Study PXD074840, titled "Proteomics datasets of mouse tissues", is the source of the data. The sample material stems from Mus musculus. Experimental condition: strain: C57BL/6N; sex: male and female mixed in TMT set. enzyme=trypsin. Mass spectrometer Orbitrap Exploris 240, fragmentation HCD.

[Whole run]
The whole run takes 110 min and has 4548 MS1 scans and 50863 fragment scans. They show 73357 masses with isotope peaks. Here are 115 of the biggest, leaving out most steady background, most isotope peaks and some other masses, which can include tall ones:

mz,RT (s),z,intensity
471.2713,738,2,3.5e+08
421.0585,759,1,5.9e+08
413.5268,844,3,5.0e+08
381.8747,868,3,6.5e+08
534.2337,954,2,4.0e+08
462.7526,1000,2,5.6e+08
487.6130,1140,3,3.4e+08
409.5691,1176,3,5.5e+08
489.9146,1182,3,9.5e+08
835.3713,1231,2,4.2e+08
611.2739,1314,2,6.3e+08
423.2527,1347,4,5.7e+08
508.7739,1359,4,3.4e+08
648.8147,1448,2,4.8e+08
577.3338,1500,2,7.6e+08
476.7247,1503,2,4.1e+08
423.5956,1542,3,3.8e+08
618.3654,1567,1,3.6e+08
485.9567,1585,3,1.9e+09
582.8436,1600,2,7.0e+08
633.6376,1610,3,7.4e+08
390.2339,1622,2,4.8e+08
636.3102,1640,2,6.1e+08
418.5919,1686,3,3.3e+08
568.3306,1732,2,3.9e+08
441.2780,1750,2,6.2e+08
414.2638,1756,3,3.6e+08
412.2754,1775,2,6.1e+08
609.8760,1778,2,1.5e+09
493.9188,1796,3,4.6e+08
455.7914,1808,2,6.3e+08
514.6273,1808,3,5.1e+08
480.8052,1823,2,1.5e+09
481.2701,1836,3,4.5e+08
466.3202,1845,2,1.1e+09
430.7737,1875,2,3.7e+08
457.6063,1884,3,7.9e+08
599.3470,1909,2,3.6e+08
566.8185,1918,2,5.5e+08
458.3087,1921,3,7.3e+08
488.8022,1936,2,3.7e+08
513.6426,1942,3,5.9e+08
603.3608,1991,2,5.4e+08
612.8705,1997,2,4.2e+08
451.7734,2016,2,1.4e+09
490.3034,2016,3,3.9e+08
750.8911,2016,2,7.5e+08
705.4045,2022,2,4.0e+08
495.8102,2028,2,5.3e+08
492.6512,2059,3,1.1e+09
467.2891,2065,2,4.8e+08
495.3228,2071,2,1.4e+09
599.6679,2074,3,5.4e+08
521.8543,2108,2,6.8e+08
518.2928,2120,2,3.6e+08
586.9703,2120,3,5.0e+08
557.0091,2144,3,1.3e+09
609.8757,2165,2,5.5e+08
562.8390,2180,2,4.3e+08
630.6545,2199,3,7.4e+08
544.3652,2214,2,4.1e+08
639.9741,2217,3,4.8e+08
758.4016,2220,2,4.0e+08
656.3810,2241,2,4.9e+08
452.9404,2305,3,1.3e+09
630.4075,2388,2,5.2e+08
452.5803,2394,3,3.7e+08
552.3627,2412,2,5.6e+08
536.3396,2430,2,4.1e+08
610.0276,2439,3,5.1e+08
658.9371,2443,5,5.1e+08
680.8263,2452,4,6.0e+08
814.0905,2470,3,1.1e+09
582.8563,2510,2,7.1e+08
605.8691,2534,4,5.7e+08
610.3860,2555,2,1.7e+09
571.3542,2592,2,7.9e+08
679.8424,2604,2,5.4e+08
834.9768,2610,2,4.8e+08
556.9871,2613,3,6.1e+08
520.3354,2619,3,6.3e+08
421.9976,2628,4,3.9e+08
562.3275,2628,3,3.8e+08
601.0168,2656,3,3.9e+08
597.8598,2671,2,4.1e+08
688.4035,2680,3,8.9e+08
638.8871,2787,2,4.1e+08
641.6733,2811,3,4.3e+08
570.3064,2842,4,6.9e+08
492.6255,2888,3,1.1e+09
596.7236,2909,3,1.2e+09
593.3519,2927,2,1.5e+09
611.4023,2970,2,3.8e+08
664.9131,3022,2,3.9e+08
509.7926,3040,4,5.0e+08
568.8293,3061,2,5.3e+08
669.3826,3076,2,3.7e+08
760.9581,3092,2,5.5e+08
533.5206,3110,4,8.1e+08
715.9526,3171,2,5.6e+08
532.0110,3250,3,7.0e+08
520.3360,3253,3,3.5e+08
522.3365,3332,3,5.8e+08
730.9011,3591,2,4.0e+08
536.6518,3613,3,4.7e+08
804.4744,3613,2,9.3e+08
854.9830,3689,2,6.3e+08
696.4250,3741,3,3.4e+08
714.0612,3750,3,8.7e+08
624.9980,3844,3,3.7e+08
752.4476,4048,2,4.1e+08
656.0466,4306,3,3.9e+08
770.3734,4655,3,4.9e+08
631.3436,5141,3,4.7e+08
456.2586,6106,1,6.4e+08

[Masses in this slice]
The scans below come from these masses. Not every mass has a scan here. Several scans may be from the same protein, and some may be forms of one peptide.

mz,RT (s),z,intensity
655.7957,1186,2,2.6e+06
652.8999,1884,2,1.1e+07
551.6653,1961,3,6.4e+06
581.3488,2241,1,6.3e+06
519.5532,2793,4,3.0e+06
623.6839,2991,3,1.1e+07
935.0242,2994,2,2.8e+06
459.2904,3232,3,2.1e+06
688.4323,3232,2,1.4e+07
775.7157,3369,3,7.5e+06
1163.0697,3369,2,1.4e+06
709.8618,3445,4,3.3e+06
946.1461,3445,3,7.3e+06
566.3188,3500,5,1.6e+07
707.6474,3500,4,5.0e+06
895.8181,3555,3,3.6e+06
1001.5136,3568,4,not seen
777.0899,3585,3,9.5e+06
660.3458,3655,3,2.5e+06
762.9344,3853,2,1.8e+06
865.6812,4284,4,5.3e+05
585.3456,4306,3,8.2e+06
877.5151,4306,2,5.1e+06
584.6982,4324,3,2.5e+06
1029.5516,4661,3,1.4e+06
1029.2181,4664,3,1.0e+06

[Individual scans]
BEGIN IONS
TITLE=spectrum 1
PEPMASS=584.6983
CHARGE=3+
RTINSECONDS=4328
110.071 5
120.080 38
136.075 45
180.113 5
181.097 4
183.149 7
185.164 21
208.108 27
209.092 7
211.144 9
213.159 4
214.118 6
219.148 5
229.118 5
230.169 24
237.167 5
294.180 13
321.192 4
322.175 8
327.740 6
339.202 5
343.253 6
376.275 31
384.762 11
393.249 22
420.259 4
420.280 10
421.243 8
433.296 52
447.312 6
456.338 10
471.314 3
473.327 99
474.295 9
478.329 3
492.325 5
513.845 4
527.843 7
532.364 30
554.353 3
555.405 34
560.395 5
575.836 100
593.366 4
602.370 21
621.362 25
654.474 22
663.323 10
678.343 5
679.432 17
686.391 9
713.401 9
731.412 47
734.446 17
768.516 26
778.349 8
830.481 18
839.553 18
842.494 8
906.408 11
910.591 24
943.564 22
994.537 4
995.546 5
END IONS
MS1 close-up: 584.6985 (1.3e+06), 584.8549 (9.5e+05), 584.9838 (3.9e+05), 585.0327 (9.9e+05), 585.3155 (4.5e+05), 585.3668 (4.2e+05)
Peptide: (tmt)-ILVVNAAYFVGK(tmt)
Probability: 0.99
Protein: Serpin B5 (Serpinb5, P70124)
Interpreted peaks:
433.30  y2
136.08  immonium Y
120.08  immonium F
555.41  b3
376.28  y1
532.36  y3
768.52  b5
910.59  b7
230.17  whole tag
654.47  b4
839.55  b6
679.43  y4
456.34  b2
842.49  y5
343.25  b1
Probable co-eluting peptide: (tmt)-MLFLLGADGGC(cam)ITR (3+), giving b2 474.30, b3 621.36, y6 663.32, b4 734.45, y7 778.35, y9 906.41

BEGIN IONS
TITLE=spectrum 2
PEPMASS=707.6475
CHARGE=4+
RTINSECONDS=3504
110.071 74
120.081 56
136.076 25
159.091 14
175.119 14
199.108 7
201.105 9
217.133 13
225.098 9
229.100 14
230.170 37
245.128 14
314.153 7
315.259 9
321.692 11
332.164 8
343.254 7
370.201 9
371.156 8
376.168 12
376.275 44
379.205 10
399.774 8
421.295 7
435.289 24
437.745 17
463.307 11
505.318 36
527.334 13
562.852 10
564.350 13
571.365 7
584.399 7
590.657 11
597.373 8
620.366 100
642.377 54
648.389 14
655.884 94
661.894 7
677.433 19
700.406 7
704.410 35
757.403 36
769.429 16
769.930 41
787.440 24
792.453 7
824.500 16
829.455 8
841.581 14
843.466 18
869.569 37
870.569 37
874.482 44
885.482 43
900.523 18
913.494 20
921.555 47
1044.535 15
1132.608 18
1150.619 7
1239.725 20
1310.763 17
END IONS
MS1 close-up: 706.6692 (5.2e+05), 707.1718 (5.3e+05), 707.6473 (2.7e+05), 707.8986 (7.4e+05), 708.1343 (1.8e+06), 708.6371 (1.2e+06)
Peptide: (tmt)-ILQHK(tmt)DEFNADHPFIYIIR
Probability: 0.99
Protein: Serpin B5 (Serpinb5, P70124)
Interpreted peaks:
110.07  immonium H
120.08  immonium F
921.56  y7
885.48  b11^2
230.17  whole tag
136.08  immonium Y
677.43  y5
1132.61  b15^2
824.50  y6
175.12  y1
564.35  y4
590.66  b11^3
379.21  LQH internal
315.26  a1
597.37  b6^2
343.25  b1
661.89  b7^2
792.45  b9^2
584.40  b3

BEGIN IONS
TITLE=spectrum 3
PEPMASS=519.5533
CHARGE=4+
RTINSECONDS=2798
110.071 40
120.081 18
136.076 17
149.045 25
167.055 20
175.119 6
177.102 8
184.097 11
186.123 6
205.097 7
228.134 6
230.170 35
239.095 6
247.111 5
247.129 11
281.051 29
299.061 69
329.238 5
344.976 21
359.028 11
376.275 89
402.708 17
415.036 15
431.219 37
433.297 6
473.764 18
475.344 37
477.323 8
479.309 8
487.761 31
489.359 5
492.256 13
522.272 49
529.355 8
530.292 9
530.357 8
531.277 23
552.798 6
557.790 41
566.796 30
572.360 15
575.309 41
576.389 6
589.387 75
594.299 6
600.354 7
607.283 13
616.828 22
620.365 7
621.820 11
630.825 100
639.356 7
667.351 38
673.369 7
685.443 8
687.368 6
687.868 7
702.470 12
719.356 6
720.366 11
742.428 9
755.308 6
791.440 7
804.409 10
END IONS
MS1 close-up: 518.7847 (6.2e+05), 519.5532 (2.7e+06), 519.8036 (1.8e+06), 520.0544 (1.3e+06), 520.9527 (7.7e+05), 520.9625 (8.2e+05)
Peptide: (tmt)-NWHHGLSAQILNVK(tmt)
Probability: 0.99
Protein: Isoform 5 of LIM domain-binding protein 3 (Ldb3, Q9JKS4-5)
Interpreted peaks:
630.83  b9^2
376.28  y1
589.39  y3
522.27  b7-18^2
557.79  b8-18^2
110.07  immonium H
667.35  b3
475.34  y2
431.22  b5^2
230.17  whole tag
487.76  b6^2
566.80  b8^2
531.28  b7^2
402.71  b4^2
572.36  y3-17
702.47  y4
621.82  b9-18^2
804.41  b4
530.29  b2
685.44  y4-17
639.36  a3
687.87  b10^2+i
687.37  b10^2
228.13  LN internal

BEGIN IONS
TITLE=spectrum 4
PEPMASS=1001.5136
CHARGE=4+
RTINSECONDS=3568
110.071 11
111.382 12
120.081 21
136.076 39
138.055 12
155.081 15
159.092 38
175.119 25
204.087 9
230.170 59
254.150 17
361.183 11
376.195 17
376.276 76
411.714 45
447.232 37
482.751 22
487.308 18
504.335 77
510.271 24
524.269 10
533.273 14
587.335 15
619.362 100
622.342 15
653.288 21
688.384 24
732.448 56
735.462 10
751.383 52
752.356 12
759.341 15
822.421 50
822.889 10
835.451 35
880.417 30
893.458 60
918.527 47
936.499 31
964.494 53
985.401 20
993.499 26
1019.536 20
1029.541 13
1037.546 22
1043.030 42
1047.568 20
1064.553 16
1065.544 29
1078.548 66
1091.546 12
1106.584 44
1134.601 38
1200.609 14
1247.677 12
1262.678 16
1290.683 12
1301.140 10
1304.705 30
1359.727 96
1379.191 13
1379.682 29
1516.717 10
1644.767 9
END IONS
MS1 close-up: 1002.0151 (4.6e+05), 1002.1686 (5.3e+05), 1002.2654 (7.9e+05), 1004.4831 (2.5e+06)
Peptide: unidentified

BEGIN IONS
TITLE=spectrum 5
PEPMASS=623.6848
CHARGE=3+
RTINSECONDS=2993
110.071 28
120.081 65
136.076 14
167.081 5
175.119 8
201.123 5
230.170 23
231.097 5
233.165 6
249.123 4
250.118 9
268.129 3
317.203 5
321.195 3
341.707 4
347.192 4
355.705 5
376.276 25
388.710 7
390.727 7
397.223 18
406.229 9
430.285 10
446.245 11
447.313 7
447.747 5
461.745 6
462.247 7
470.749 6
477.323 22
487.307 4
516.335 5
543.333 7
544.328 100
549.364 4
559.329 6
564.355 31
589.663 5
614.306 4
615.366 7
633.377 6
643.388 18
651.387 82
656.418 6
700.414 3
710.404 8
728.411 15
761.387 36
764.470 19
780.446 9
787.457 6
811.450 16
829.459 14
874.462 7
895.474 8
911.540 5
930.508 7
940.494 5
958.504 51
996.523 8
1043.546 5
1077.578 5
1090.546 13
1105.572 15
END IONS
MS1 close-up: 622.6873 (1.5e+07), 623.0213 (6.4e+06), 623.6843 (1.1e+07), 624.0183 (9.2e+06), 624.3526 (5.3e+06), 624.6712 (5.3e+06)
Peptide: (tmt)-SLNPSTEFISSTK(tmt)
Probability: 0.99
Protein: Serpin B5 (Serpinb5, P70124)
Interpreted peaks:
544.33  b3
651.39  y4
120.08  immonium F
958.50  b7
564.36  y3
376.28  y1
230.17  whole tag
477.32  y2
764.47  y5
811.45  b6-18
1105.57  b8
728.41  b5
829.46  b6
430.29  b2
710.40  b5-18
930.51  a7
633.38  y4-18
516.34  a3
231.10  TE internal
201.12  IS internal
911.54  y6
1077.58  a8
940.49  b7-18
317.20  b1
700.41  a5

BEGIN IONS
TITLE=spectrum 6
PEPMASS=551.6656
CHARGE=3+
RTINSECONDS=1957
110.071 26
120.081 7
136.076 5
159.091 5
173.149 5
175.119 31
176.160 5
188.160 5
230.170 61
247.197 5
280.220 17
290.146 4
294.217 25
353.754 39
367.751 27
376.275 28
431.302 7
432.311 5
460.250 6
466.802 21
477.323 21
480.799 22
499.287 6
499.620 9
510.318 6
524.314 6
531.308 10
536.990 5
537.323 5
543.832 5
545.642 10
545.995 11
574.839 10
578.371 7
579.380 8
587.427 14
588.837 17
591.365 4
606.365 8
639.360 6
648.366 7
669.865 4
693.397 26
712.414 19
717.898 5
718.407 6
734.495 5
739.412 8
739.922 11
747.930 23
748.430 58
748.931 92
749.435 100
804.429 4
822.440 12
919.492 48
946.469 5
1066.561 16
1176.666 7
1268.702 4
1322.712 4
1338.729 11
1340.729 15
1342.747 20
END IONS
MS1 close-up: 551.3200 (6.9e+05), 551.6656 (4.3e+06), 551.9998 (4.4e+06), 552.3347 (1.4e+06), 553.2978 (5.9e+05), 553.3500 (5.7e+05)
Peptide: (tmt)-K(tmt)FPESETK(tmt)
Probability: 0.99
Protein: Serpin B5 (Serpinb5, P70124)
Interpreted peaks:
230.17  whole tag
919.49  y6
376.28  y1
367.75  b2^2
693.40  y4
294.22  b1^2
480.80  b4^2
477.32  y2
588.84  b6^2
1066.56  y7
587.43  b1
822.44  y5
546.00  parent-17^3
606.37  y3
1176.67  b6
120.08  immonium F
639.36  b7^2
524.31  b5^2
460.25  y6^2
734.50  b2
804.43  y5-18

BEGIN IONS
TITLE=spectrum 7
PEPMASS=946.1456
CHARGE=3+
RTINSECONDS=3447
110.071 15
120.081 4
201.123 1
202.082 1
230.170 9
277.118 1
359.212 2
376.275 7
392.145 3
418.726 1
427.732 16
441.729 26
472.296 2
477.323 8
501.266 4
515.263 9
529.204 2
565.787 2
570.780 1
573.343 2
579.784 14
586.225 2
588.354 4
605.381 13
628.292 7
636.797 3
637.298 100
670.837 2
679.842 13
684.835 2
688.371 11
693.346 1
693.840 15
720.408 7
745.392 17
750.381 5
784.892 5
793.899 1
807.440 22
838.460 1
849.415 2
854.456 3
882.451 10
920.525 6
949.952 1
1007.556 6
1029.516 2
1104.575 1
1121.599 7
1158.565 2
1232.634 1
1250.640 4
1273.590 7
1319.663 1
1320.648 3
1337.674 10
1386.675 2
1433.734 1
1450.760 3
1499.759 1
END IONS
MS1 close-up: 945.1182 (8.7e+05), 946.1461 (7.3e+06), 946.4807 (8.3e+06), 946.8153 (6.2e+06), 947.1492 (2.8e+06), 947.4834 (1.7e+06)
Peptide: (tmt)-ELTDGHFEDILSENSISDQTK(tmt)
Probability: 0.99
Protein: Serpin B5 (Serpinb5, P70124)
Interpreted peaks:
637.30  b9^2
441.73  b6^2
807.44  y5
745.39  b5
110.07  immonium H
693.84  b10^2
579.78  b8^2
605.38  y3
688.37  b4
1337.67  y10
882.45  b6
515.26  b7^2
230.17  whole tag
477.32  y2
376.28  y1
1121.60  y8
628.29  b9-18^2
720.41  y4
1273.59  b9
920.53  y6
1007.56  y7
784.89  b12-18^2
750.38  b11^2
120.08  immonium F
1250.64  y9
588.35  y3-17
854.46  a6
1450.76  y11
392.15  FED internal
1320.65  y10-17
359.21  b1
472.30  b2
1386.68  b10
1029.52  b7
573.34  b3
1158.57  b8
849.42  b13-18^2
684.84  b10-18^2
529.20  HFED internal
1499.76  b11
1433.73  y11-17
1104.58  y8-17
793.90  b12^2
1319.66  y10-18
570.78  b8-18^2
1232.63  y9-18
949.95  b15-18^2
201.12  LS internal
277.12  FE internal
202.08  NS internal

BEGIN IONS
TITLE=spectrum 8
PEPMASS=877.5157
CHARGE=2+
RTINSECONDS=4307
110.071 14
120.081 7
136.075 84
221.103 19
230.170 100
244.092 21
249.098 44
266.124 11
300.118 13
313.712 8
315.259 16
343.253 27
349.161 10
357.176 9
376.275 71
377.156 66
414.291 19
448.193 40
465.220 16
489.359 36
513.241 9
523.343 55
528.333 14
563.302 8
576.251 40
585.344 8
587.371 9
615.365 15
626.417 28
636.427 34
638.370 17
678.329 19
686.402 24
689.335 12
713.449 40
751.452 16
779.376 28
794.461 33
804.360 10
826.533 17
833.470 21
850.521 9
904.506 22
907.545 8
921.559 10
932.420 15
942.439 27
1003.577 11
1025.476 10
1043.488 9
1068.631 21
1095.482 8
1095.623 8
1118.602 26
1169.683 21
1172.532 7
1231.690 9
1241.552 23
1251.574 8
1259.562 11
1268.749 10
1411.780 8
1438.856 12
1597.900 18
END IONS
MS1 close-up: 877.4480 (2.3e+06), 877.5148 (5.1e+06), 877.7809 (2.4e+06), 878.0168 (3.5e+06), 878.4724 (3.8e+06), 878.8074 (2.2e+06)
Peptide: (tmt)-LANSAFAVDLFK(tmt)
Probability: 0.99
Protein: Serpin B5 (Serpinb5, P70124)
Interpreted peaks:
230.17  whole tag
376.28  y1
523.34  y2
636.43  y3
343.25  b1
1118.60  b9
686.40  b5
904.51  b7
1068.63  y7
833.47  b6
414.29  b2
751.45  y4
315.26  a1
615.37  b4
528.33  b3
1003.58  b8
921.56  y6
587.37  a4
850.52  y5
1231.69  b10
1411.78  y11
120.08  immonium F
Probable co-eluting peptide: (tmt)-FADDTYTESYISTIGVDFK(tmt) (3+), giving b3 563.30, y3 638.37, b4 678.33, b5 779.38, y5 794.46, y6 907.55, b6 942.44, b7 1043.49, y8 1095.62, b8 1172.53, b9 1259.56

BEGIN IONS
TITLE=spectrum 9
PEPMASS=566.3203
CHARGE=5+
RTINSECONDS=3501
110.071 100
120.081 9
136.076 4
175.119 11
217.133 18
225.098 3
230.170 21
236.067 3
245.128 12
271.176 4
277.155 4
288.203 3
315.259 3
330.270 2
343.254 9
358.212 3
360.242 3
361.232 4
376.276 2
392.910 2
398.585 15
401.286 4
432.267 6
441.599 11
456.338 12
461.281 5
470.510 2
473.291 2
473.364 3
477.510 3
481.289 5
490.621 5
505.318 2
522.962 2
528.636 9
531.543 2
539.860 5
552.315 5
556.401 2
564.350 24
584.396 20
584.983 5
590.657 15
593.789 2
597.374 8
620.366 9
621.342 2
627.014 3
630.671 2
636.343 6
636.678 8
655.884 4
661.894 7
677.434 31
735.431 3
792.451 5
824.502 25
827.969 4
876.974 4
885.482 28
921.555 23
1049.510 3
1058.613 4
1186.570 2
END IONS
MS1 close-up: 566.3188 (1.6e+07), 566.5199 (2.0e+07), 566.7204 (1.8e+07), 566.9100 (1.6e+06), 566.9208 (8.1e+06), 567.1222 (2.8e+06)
Same neutral mass as scan 2, in a different charge state and at about the same time. The peaks in common include scan 2's b9^2, b11^2, b11^3, y1, y4, y5, y6 and y7.
Peptide: (tmt)-ILQHK(tmt)DEFNADHPFIYIIR
Probability: 0.99
Protein: Serpin B5 (Serpinb5, P70124)
Interpreted peaks:
110.07  immonium H
677.43  y5
885.48  b11^2
824.50  y6
564.35  y4
921.56  y7
230.17  whole tag
584.40  b3
217.13  PF-28 internal
398.59  b6^3
590.66  b11^3
456.34  b2
245.13  PF internal
175.12  y1
441.60  b7^3
120.08  immonium F
343.25  b1
528.64  b9^3
636.68  b12^3+i
597.37  b6^2
661.89  b7^2
636.34  b12^3
792.45  b9^2
461.28  y7^2
490.62  b8^3
539.86  b5^2
552.32  b10^3
136.08  immonium Y
401.29  y3
271.18  y2-17
277.16  IY internal
827.97  b10^2
876.97  b11-17^2
1058.61  y8
361.23  b4^2
288.20  y2
315.26  a1
735.43  b8^2
360.24  b5^3
358.21  PFI internal
556.40  a3
473.29  K(tmt)D internal

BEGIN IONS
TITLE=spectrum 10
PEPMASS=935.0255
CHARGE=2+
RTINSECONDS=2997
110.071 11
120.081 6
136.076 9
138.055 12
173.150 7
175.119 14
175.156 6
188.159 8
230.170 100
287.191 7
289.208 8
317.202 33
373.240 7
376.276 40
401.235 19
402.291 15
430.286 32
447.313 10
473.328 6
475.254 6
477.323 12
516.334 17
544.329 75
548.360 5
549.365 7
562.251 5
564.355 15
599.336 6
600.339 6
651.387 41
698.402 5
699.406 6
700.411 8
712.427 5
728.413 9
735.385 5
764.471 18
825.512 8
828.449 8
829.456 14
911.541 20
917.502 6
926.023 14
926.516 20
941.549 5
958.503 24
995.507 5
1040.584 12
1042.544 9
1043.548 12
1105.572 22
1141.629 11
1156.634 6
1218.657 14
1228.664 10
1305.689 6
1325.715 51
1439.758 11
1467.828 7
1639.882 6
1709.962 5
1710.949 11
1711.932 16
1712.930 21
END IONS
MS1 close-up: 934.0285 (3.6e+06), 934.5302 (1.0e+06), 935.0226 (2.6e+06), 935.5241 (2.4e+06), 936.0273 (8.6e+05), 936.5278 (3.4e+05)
The same neutral mass as scan 5, at another charge and at about the same time. The peaks in common include scan 5's b7, b8, y1, y2, y3, y4, y5 and y6.
Peptide: (tmt)-SLNPSTEFISSTK(tmt)
Probability: 0.99
Protein: Serpin B5 (Serpinb5, P70124)
Interpreted peaks:
230.17  whole tag
544.33  b3
1325.72  y10
651.39  y4
376.28  y1
317.20  b1
430.29  b2
958.50  b7
1105.57  b8
911.54  y6
926.52  parent-17^2
764.47  y5
516.33  a3
402.29  a2
564.36  y3
926.02  parent-18^2
1218.66  b9
829.46  b6
477.32  y2
1040.58  y7
1141.63  y8
1439.76  y11
1228.66  y9
728.41  b5
289.21  a1
1305.69  b10
120.08  immonium F
562.25  PSTEF internal

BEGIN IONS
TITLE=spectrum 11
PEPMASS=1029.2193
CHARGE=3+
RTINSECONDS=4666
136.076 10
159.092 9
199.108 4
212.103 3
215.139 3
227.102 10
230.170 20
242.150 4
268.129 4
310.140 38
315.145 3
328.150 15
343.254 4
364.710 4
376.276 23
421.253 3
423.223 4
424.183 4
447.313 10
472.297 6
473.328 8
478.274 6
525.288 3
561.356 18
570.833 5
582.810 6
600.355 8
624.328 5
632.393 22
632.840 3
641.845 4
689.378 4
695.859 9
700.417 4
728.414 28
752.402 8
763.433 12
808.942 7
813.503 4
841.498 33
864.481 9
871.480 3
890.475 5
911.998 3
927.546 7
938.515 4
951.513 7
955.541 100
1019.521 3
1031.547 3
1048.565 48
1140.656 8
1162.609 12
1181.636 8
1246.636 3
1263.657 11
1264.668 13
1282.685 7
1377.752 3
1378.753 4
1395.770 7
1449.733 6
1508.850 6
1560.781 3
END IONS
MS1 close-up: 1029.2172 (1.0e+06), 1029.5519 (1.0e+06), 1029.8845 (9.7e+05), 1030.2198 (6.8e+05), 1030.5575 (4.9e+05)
Peptide: (tmt)-IEQQLNPETLLQWTNPSTMANAK(tmt)
Probability: 0.99
Protein: Serpin B5 (Serpinb5, P70124)
Interpreted peaks:
955.54  b6
1048.57  y8
310.14  PET-18 internal
841.50  b5
728.41  b4
376.28  y1
632.39  y4
230.17  whole tag
561.36  y3
328.15  PET internal
1264.67  b9-18
1162.61  y9
763.43  y5
1263.66  y10
227.10  PE internal
447.31  y2
159.09  immonium W
864.48  y6
600.36  b3
1181.64  b8
1282.69  b9
951.51  y7
1395.77  b10
927.55  a6
472.30  b2
1508.85  b11
1449.73  y11
199.11  PE-28 internal
343.25  b1
242.15  QL internal
700.42  a4
1378.75  b10-17
938.52  b6-17
813.50  a5
212.10  NP internal
1377.75  b10-18
1031.55  y8-17
315.15  QW internal
215.14  TL internal
1560.78  y12-17
1246.64  y10-17

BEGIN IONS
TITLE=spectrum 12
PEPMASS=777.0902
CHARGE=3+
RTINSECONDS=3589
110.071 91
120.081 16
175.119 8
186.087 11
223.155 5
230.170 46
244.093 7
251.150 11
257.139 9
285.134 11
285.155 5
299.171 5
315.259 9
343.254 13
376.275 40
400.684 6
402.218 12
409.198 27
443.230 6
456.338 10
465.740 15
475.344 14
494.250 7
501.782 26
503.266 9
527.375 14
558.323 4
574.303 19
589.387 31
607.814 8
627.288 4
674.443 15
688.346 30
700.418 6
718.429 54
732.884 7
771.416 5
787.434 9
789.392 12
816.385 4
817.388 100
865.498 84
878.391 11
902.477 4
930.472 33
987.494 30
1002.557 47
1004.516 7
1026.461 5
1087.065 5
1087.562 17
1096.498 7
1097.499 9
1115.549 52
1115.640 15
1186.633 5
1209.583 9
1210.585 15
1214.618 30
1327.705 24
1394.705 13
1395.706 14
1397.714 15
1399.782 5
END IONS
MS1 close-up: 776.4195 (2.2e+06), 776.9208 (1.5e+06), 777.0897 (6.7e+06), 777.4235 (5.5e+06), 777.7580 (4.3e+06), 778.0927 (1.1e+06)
Peptide: (tmt)-GDTANEIGQVLHFENVK(tmt)
Probability: 0.99
Protein: Serpin B5 (Serpinb5, P70124)
Interpreted peaks:
817.39  b6
110.07  immonium H
865.50  y5
718.43  y4
1115.55  b9
1002.56  y6
230.17  whole tag
376.28  y1
930.47  b7
589.39  y3
1214.62  b10
688.35  b5
987.49  b8
501.78  y6^2
1327.71  b11
574.30  b4
1087.56  a9
120.08  immonium F
1115.64  y7
475.34  y2
402.22  b2
789.39  a6
285.13  HF internal
251.15  LH internal
186.09  AN internal
503.27  b3
257.14  HF-28 internal
732.88  b12^2
244.09  NE internal
700.42  y4-18
299.17  IGQ internal
1399.78  y10
1186.63  a10
223.16  LH-28 internal
285.16  GQV internal
771.42  parent-17^3
558.32  y7^2
902.48  a7

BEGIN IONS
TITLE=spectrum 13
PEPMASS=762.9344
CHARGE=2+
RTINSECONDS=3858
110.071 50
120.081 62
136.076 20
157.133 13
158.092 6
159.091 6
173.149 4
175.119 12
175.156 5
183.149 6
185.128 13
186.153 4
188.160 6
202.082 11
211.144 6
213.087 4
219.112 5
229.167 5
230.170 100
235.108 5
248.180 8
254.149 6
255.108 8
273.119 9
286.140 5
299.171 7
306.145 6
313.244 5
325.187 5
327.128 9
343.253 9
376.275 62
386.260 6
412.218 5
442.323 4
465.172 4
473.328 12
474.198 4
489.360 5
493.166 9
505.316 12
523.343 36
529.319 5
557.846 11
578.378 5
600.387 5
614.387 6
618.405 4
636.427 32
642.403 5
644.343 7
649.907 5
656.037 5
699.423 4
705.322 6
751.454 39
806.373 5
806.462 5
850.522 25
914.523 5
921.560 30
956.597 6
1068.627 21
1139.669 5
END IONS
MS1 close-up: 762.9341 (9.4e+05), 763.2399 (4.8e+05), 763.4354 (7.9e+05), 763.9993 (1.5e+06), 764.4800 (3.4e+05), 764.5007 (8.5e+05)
Relative to scan 8, the neutral mass is about 229.16 Da lighter. The peaks in common include that scan's y1, y2, y3, y4, y5, y6 and y7. Shifted by that mass: that scan's b2 to 185.13, b3 to 299.17.
Peptide: LANSAFAVDLFK(tmt)
Probability: 0.99
Protein: Serpin B5 (Serpinb5, P70124)
Interpreted peaks:
230.17  whole tag
120.08  immonium F
376.28  y1
751.45  y4
523.34  y2
636.43  y3
921.56  y6
850.52  y5
1068.63  y7
157.13  a2
185.13  b2
202.08  NS internal
273.12  ANS internal
255.11  ANS-18 internal
299.17  b3
306.15  SAF internal
219.11  AF internal
286.14  AVD internal
1139.67  y8

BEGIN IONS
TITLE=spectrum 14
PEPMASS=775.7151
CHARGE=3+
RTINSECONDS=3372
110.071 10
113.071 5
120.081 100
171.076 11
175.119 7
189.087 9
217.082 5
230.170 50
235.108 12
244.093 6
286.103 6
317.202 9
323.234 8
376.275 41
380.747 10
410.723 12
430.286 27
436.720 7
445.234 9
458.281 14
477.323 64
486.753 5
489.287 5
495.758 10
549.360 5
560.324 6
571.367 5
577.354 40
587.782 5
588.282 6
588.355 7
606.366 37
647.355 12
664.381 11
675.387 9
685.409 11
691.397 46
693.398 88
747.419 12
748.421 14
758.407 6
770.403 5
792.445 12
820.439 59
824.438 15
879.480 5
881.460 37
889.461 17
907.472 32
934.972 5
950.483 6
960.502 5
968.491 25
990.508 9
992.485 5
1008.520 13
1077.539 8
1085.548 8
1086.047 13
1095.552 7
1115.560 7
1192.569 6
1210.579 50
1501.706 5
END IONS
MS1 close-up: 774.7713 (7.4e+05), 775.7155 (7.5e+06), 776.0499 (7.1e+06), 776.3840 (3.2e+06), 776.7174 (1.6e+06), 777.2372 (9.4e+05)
Peptide: (tmt)-SLFNESTSDFSGMSETK(tmt)
Probability: 0.99
Protein: Serpin B5 (Serpinb5, P70124)
Interpreted peaks:
120.08  immonium F
693.40  y4
477.32  y2
820.44  b5
1210.58  b9
230.17  whole tag
691.40  b4
376.28  y1
577.35  b3
606.37  y3
881.46  y6
907.47  b6
430.29  b2
968.49  y7
889.46  b6-18
824.44  y5
1008.52  b7
235.11  FS internal
792.45  a5
171.08  ST-18 internal
675.39  y4-18
189.09  ST internal
317.20  b1
990.51  b7-18
1077.54  b8-18
588.36  y3-18
1115.56  y8
1095.55  b8
1192.57  b9-18
244.09  NE internal
950.48  y7-18
217.08  ES internal
1501.71  b12
879.48  a6
549.36  a3

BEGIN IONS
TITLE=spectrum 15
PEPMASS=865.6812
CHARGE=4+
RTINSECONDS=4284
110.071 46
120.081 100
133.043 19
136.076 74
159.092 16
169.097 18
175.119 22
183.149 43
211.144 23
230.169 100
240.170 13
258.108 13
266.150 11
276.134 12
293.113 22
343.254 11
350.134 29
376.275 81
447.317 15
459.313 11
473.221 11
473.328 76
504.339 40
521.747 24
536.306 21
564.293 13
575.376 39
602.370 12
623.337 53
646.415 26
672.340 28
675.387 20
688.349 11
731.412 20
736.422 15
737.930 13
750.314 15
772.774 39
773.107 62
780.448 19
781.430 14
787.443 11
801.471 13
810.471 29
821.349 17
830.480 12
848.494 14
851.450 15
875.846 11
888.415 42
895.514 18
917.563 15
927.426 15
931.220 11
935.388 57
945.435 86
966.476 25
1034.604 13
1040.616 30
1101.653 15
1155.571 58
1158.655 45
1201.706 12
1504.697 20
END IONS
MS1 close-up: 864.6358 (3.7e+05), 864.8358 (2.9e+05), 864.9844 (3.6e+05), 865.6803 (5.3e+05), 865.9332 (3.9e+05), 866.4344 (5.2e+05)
Peptide: TDTK(tmt)PVQMMNLEATFC(cam)LGNIDDISC(cam)K(tmt)
Probability: 0.90
Protein: Serpin B5 (Serpinb5, P70124)
Interpreted peaks:
120.08  immonium F
230.17  whole tag
376.28  y1
623.34  y3
966.48  y6
536.31  y2
675.39  b4
133.04  immonium C(cam)
851.45  y5
736.42  y4
688.35  b10^2

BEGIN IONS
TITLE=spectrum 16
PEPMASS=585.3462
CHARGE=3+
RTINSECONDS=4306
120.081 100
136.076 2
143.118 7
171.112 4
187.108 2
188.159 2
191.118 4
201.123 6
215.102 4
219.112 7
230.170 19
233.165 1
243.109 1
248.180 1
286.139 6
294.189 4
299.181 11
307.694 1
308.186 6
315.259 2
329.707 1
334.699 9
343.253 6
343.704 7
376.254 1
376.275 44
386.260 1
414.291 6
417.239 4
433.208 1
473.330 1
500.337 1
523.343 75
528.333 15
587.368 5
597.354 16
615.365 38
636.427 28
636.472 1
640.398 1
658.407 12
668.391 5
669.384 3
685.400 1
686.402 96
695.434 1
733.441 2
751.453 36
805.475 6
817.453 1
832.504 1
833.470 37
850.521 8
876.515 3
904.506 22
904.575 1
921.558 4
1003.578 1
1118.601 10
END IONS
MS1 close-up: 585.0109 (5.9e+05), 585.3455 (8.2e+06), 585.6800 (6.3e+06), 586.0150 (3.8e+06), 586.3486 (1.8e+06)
The same neutral mass as scan 8, in a different charge state and at about the same time. Shared peaks include that scan's b8, b9, y1, y2, y3, y4, y5 and y6.
Peptide: (tmt)-LANSAFAVDLFK(tmt)
Probability: 0.99
Protein: Serpin B5 (Serpinb5, P70124)
Interpreted peaks:
120.08  immonium F
686.40  b5
523.34  y2
376.28  y1
615.37  b4
833.47  b6
751.45  y4
636.43  y3
904.51  b7
230.17  whole tag
597.35  b4-18
528.33  b3
658.41  a5
1118.60  b9
850.52  y5
143.12  AV-28 internal
219.11  AF internal
414.29  b2
343.25  b1
805.48  a6
286.14  AVD internal
587.37  a4
668.39  b5-18
171.11  AV internal
921.56  y6
191.12  AF-28 internal
215.10  VD internal
876.52  a7
733.44  y4-18
187.11  VD-28 internal
315.26  a1
1003.58  b8
433.21  FAVD internal
500.34  a3
832.50  y5-18

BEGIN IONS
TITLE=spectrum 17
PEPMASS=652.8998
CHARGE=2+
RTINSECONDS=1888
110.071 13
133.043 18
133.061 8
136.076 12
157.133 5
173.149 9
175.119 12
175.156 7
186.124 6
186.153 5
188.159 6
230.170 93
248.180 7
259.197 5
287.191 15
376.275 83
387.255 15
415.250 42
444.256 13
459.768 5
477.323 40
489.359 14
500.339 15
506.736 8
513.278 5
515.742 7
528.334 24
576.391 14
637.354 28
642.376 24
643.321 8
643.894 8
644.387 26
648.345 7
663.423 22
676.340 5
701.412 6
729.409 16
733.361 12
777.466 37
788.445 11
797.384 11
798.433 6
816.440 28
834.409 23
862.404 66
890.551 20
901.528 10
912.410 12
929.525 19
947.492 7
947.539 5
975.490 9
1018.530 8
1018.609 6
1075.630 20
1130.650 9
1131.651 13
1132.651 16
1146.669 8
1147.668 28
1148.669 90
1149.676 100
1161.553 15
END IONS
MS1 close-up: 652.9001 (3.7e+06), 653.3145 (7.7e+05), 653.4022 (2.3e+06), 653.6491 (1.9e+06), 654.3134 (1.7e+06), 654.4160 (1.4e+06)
Peptide: (tmt)-GQINSSIK(tmt)
Probability: 0.99
Protein: Serpin B5 (Serpinb5, P70124)
Interpreted peaks:
230.17  whole tag
376.28  y1
415.25  b2
777.47  y5
816.44  b6
644.39  parent-17^2
528.33  b3
642.38  b4
663.42  y4
890.55  y6
929.53  b7
729.41  b5
287.19  b1
387.26  a2
500.34  a3
576.39  y3
489.36  y2
788.45  a6
901.53  a7
643.89  parent-18^2
701.41  a5
1018.61  y7
798.43  b6-18
259.20  a1

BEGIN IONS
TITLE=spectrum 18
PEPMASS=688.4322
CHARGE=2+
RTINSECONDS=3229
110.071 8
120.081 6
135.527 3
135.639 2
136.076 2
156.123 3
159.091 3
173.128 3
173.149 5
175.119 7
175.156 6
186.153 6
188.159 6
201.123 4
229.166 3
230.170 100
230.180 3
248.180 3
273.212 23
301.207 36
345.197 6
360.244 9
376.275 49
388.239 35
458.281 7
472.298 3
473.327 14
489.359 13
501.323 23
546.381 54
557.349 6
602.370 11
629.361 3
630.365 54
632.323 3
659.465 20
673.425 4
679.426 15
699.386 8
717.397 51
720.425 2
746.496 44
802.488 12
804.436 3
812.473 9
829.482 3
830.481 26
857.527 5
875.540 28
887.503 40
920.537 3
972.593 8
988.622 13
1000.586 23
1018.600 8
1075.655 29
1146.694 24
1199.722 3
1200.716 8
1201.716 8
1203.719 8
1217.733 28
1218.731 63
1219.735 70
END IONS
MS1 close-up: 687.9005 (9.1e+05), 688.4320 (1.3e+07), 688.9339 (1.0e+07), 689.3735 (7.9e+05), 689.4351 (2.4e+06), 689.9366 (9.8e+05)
Peptide: (tmt)-ASLESLGLK(tmt)
Probability: 0.99
Protein: Serpin B5 (Serpinb5, P70124)
Interpreted peaks:
230.17  whole tag
630.37  b4
546.38  y3
717.40  b5
376.28  y1
746.50  y5
887.50  b7
301.21  b1
388.24  b2
1075.66  y8
875.54  y6
830.48  b6
501.32  b3
1000.59  b8
273.21  a1
659.47  y4
679.43  parent-18^2
473.33  a3
489.36  y2
988.62  y7
802.49  a6
602.37  a4
360.24  a2
812.47  b6-18
972.59  a8
699.39  b5-18
857.53  y6-18
201.12  SL internal
173.13  SL-28 internal

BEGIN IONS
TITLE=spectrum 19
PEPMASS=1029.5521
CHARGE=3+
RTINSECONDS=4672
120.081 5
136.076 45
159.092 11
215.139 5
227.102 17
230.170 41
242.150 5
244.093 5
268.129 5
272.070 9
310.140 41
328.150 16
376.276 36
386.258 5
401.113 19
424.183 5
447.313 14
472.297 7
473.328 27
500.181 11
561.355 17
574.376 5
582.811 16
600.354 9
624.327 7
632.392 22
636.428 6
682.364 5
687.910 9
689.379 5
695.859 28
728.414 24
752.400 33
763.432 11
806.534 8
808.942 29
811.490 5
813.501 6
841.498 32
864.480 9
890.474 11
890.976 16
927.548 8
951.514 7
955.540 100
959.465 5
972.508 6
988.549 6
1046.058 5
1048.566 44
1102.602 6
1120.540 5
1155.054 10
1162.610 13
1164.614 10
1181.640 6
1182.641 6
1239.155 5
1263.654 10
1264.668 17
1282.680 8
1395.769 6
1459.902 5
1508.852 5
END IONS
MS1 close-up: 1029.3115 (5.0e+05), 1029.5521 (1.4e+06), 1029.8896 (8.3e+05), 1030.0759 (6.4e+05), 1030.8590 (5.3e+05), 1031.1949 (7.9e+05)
Peptide: (tmt)-IEQQLNPETLLQWTNPSTMANAK(tmt) via the M+1 peak
Probability: 0.99
Protein: Serpin B5 (Serpinb5, P70124)
Interpreted peaks:
955.54  b6
1048.57  y8
230.17  whole tag
310.14  PET-18 internal
376.28  y1
841.50  b5
728.41  b4
632.39  y4
561.36  y3
1264.67  b9-18
227.10  PE internal
328.15  PET internal
447.31  y2
1162.61  y9
159.09  immonium W
763.43  y5
1263.65  y10
1164.61  b8-17
600.35  b3
864.48  y6
1282.68  b9
927.55  a6
472.30  b2
951.51  y7
1182.64  b8+i
1181.64  b8
1395.77  b10
813.50  a5
242.15  QL internal
1508.85  b11
215.14  TL internal

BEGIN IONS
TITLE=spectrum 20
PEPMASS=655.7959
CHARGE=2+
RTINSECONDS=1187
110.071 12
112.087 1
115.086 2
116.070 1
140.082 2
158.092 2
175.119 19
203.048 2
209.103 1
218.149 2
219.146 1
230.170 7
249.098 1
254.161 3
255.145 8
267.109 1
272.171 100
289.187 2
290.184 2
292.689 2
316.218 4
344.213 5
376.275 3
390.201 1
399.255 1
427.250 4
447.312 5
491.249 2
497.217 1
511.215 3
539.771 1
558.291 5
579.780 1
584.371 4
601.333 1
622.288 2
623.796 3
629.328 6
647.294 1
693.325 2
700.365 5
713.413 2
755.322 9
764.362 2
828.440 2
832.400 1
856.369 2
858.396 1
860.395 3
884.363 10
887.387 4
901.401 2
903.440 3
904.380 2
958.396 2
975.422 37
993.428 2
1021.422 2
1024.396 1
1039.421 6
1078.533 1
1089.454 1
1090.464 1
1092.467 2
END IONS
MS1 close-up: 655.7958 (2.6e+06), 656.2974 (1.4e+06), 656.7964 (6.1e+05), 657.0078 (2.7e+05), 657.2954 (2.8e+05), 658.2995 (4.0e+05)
Peptide: (tmt)-NM(ox)MAAC(cam)DPR
Probability: 0.90
Competing matches: (tmt)-NMM(ox)AAC(cam)DPR (0.10)
These differ only in where the modification sits.
Protein: Tubulin beta-4B chain (Tubb4b, P68372) (or a close relative)
Interpreted peaks (top candidate):
272.17  y2
975.42  b7-64
175.12  y1
255.15  y2-17
230.17  whole tag
629.33  b4-64
1039.42  b7
344.21  b1
558.29  b3-64
700.37  b5-64
427.25  b2-64
316.22  a1
254.16  y2-18
623.80  parent-64^2
860.40  b6-64
158.09  y1-17
491.25  b2
622.29  b3
693.33  b4
764.36  b5
112.09  immonium R-17

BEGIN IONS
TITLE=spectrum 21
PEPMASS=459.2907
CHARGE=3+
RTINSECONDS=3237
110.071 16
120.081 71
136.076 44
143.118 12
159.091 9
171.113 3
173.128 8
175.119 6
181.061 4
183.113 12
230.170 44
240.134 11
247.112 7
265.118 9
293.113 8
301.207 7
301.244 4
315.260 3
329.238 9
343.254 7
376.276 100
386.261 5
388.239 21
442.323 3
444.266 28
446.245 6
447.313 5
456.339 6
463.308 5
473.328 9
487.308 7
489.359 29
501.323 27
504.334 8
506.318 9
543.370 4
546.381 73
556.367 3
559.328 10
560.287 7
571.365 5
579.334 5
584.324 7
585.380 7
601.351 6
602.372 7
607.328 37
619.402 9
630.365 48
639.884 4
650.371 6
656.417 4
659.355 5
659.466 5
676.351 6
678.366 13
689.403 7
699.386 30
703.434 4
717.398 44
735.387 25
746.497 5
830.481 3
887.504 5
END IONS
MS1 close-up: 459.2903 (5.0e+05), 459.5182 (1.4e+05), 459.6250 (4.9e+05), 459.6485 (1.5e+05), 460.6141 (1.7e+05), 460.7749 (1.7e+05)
The same neutral mass as scan 18, in a different charge state and at about the same time. Shared peaks include that scan's b5, b6, b7, y1, y2, y3, y4 and y5.
Peptide: (tmt)-ASLESLGLK(tmt)
Probability: 0.99
Protein: Serpin B5 (Serpinb5, P70124)
Interpreted peaks:
376.28  y1
546.38  y3
630.37  b4
230.17  whole tag
717.40  b5
699.39  b5-18
489.36  y2
501.32  b3
388.24  b2
143.12  LG-28 internal
473.33  a3
602.37  a4
301.21  b1
689.40  a5
887.50  b7
659.47  y4
746.50  y5
171.11  LG internal
830.48  b6

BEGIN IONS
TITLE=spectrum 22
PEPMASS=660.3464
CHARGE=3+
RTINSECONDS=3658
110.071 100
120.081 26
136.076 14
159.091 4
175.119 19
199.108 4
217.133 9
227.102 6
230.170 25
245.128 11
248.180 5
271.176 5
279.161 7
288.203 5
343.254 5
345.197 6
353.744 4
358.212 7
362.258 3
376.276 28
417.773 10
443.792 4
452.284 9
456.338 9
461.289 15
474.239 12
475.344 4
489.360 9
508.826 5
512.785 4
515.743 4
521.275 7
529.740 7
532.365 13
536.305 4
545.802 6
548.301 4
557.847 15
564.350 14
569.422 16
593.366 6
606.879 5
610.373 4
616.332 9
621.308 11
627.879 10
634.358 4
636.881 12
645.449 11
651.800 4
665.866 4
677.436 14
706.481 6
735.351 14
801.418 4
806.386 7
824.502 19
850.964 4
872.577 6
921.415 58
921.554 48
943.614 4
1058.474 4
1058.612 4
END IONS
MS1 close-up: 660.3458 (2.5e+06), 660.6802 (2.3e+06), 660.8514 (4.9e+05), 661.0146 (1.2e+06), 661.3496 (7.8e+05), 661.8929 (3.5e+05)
Relative to scan 2, this peptide measures about 848.54 Da lighter. The peaks in common include that scan's y1, y4, y5, y6 and y7.
Peptide: (tmt)-DEFNADHPFIYIIR
Probability: 0.99
Protein: Serpin B5 (Serpinb5, P70124)
Interpreted peaks:
110.07  immonium H
921.42  b6
921.55  y7
120.08  immonium F
230.17  whole tag
824.50  y6
175.12  y1
136.08  immonium Y
677.44  y5
735.35  b4
564.35  y4
474.24  b2
245.13  PF internal
621.31  b3
217.13  PF-28 internal
806.39  b5
358.21  PFI internal
521.28  PFIY internal
529.74  b7^2
345.20  b1
271.18  y2-17
288.20  y2
651.80  b9^2
1058.61  y8
1058.47  b7
634.36  PFIYI internal
Probable co-eluting peptide: (tmt)-LLIHQSLAGGIIGVK(tmt) (3+), giving y1 376.28, b2 456.34, y2 475.34, y3 532.37, b3 569.42, y4 645.45, b4 706.48, y7 872.58, y8 943.61

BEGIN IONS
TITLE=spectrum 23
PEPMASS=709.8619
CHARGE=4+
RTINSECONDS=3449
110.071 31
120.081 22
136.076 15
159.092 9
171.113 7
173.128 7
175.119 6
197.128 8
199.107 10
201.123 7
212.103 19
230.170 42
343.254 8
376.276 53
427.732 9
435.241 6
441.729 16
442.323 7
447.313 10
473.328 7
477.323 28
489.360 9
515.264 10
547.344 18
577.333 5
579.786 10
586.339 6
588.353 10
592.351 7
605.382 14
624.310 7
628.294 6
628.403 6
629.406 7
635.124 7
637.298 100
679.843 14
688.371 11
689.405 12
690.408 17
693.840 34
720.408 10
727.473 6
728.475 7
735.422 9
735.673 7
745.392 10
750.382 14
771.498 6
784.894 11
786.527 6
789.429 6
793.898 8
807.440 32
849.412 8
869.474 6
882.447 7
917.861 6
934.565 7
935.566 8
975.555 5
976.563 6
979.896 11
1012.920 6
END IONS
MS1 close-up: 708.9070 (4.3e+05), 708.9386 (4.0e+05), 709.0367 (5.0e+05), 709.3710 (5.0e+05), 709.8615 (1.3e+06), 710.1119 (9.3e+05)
Same neutral mass as scan 7, at another charge and at about the same time. The peaks in common include scan 7's b10^2, b11^2, b12^2, y1, y2, y3, y4 and y5.
Peptide: (tmt)-ELTDGHFEDILSENSISDQTK(tmt)
Probability: 0.98
Protein: Serpin B5 (Serpinb5, P70124)
Interpreted peaks:
637.30  b9^2
376.28  y1
230.17  whole tag
693.84  b10^2
807.44  y5
110.07  immonium H
477.32  y2
120.08  immonium F
441.73  b6^2
605.38  y3
750.38  b11^2
784.89  b12-18^2
688.37  b4
588.35  y3-17
745.39  b5
579.79  b8^2
515.26  b7^2
720.41  y4
793.90  b12^2
849.41  b13-18^2
882.45  b6
201.12  LS internal
173.13  LS-28 internal
789.43  y5-18
628.29  b9-18^2

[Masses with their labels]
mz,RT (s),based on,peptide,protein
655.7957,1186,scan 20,(tmt)-NM(ox)MAAC(cam)DPR (site uncertain),Tubb4b (or a close relative)
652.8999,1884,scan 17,(tmt)-GQINSSIK(tmt),Serpinb5
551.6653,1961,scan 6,(tmt)-K(tmt)FPESETK(tmt),Serpinb5
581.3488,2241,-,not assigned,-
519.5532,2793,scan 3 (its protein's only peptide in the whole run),(tmt)-NWHHGLSAQILNVK(tmt),Ldb3 (rests on one peptide)
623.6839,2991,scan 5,(tmt)-SLNPSTEFISSTK(tmt),Serpinb5
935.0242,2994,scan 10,(tmt)-SLNPSTEFISSTK(tmt),Serpinb5
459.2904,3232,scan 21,(tmt)-ASLESLGLK(tmt),Serpinb5
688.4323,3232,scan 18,(tmt)-ASLESLGLK(tmt),Serpinb5
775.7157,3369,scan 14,(tmt)-SLFNESTSDFSGMSETK(tmt),Serpinb5
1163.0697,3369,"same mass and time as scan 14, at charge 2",(tmt)-SLFNESTSDFSGMSETK(tmt),Serpinb5
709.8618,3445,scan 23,(tmt)-ELTDGHFEDILSENSISDQTK(tmt),Serpinb5
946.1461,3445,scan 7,(tmt)-ELTDGHFEDILSENSISDQTK(tmt),Serpinb5
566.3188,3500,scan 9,(tmt)-ILQHK(tmt)DEFNADHPFIYIIR,Serpinb5
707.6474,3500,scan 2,(tmt)-ILQHK(tmt)DEFNADHPFIYIIR,Serpinb5
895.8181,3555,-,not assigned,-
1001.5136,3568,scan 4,not assigned,-
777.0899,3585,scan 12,(tmt)-GDTANEIGQVLHFENVK(tmt),Serpinb5
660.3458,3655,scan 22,(tmt)-DEFNADHPFIYIIR,Serpinb5
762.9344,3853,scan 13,LANSAFAVDLFK(tmt),Serpinb5
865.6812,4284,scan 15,TDTK(tmt)PVQMMNLEATFC(cam)LGNIDDISC(cam)K(tmt),Serpinb5
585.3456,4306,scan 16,(tmt)-LANSAFAVDLFK(tmt),Serpinb5
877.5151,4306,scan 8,(tmt)-LANSAFAVDLFK(tmt),Serpinb5
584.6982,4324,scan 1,(tmt)-ILVVNAAYFVGK(tmt),Serpinb5
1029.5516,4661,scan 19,(tmt)-IEQQLNPETLLQWTNPSTMANAK(tmt) via the M+1 peak,Serpinb5
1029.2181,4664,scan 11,(tmt)-IEQQLNPETLLQWTNPSTMANAK(tmt),Serpinb5

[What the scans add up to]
- Scans 1, 2, 5, 6, 7, 8, 9, 10, 11, 12, 13, 14, 15, 16, 17, 18, 19, 21, 22 and 23: 13 peptides of Serpin B5 (Serpinb5, P70124). These scans cover residues 6-17, 48-64, 97-109, 130-170, 174-181, 190-215, 246-268, 286-311 and 341-359 of its 375 residues.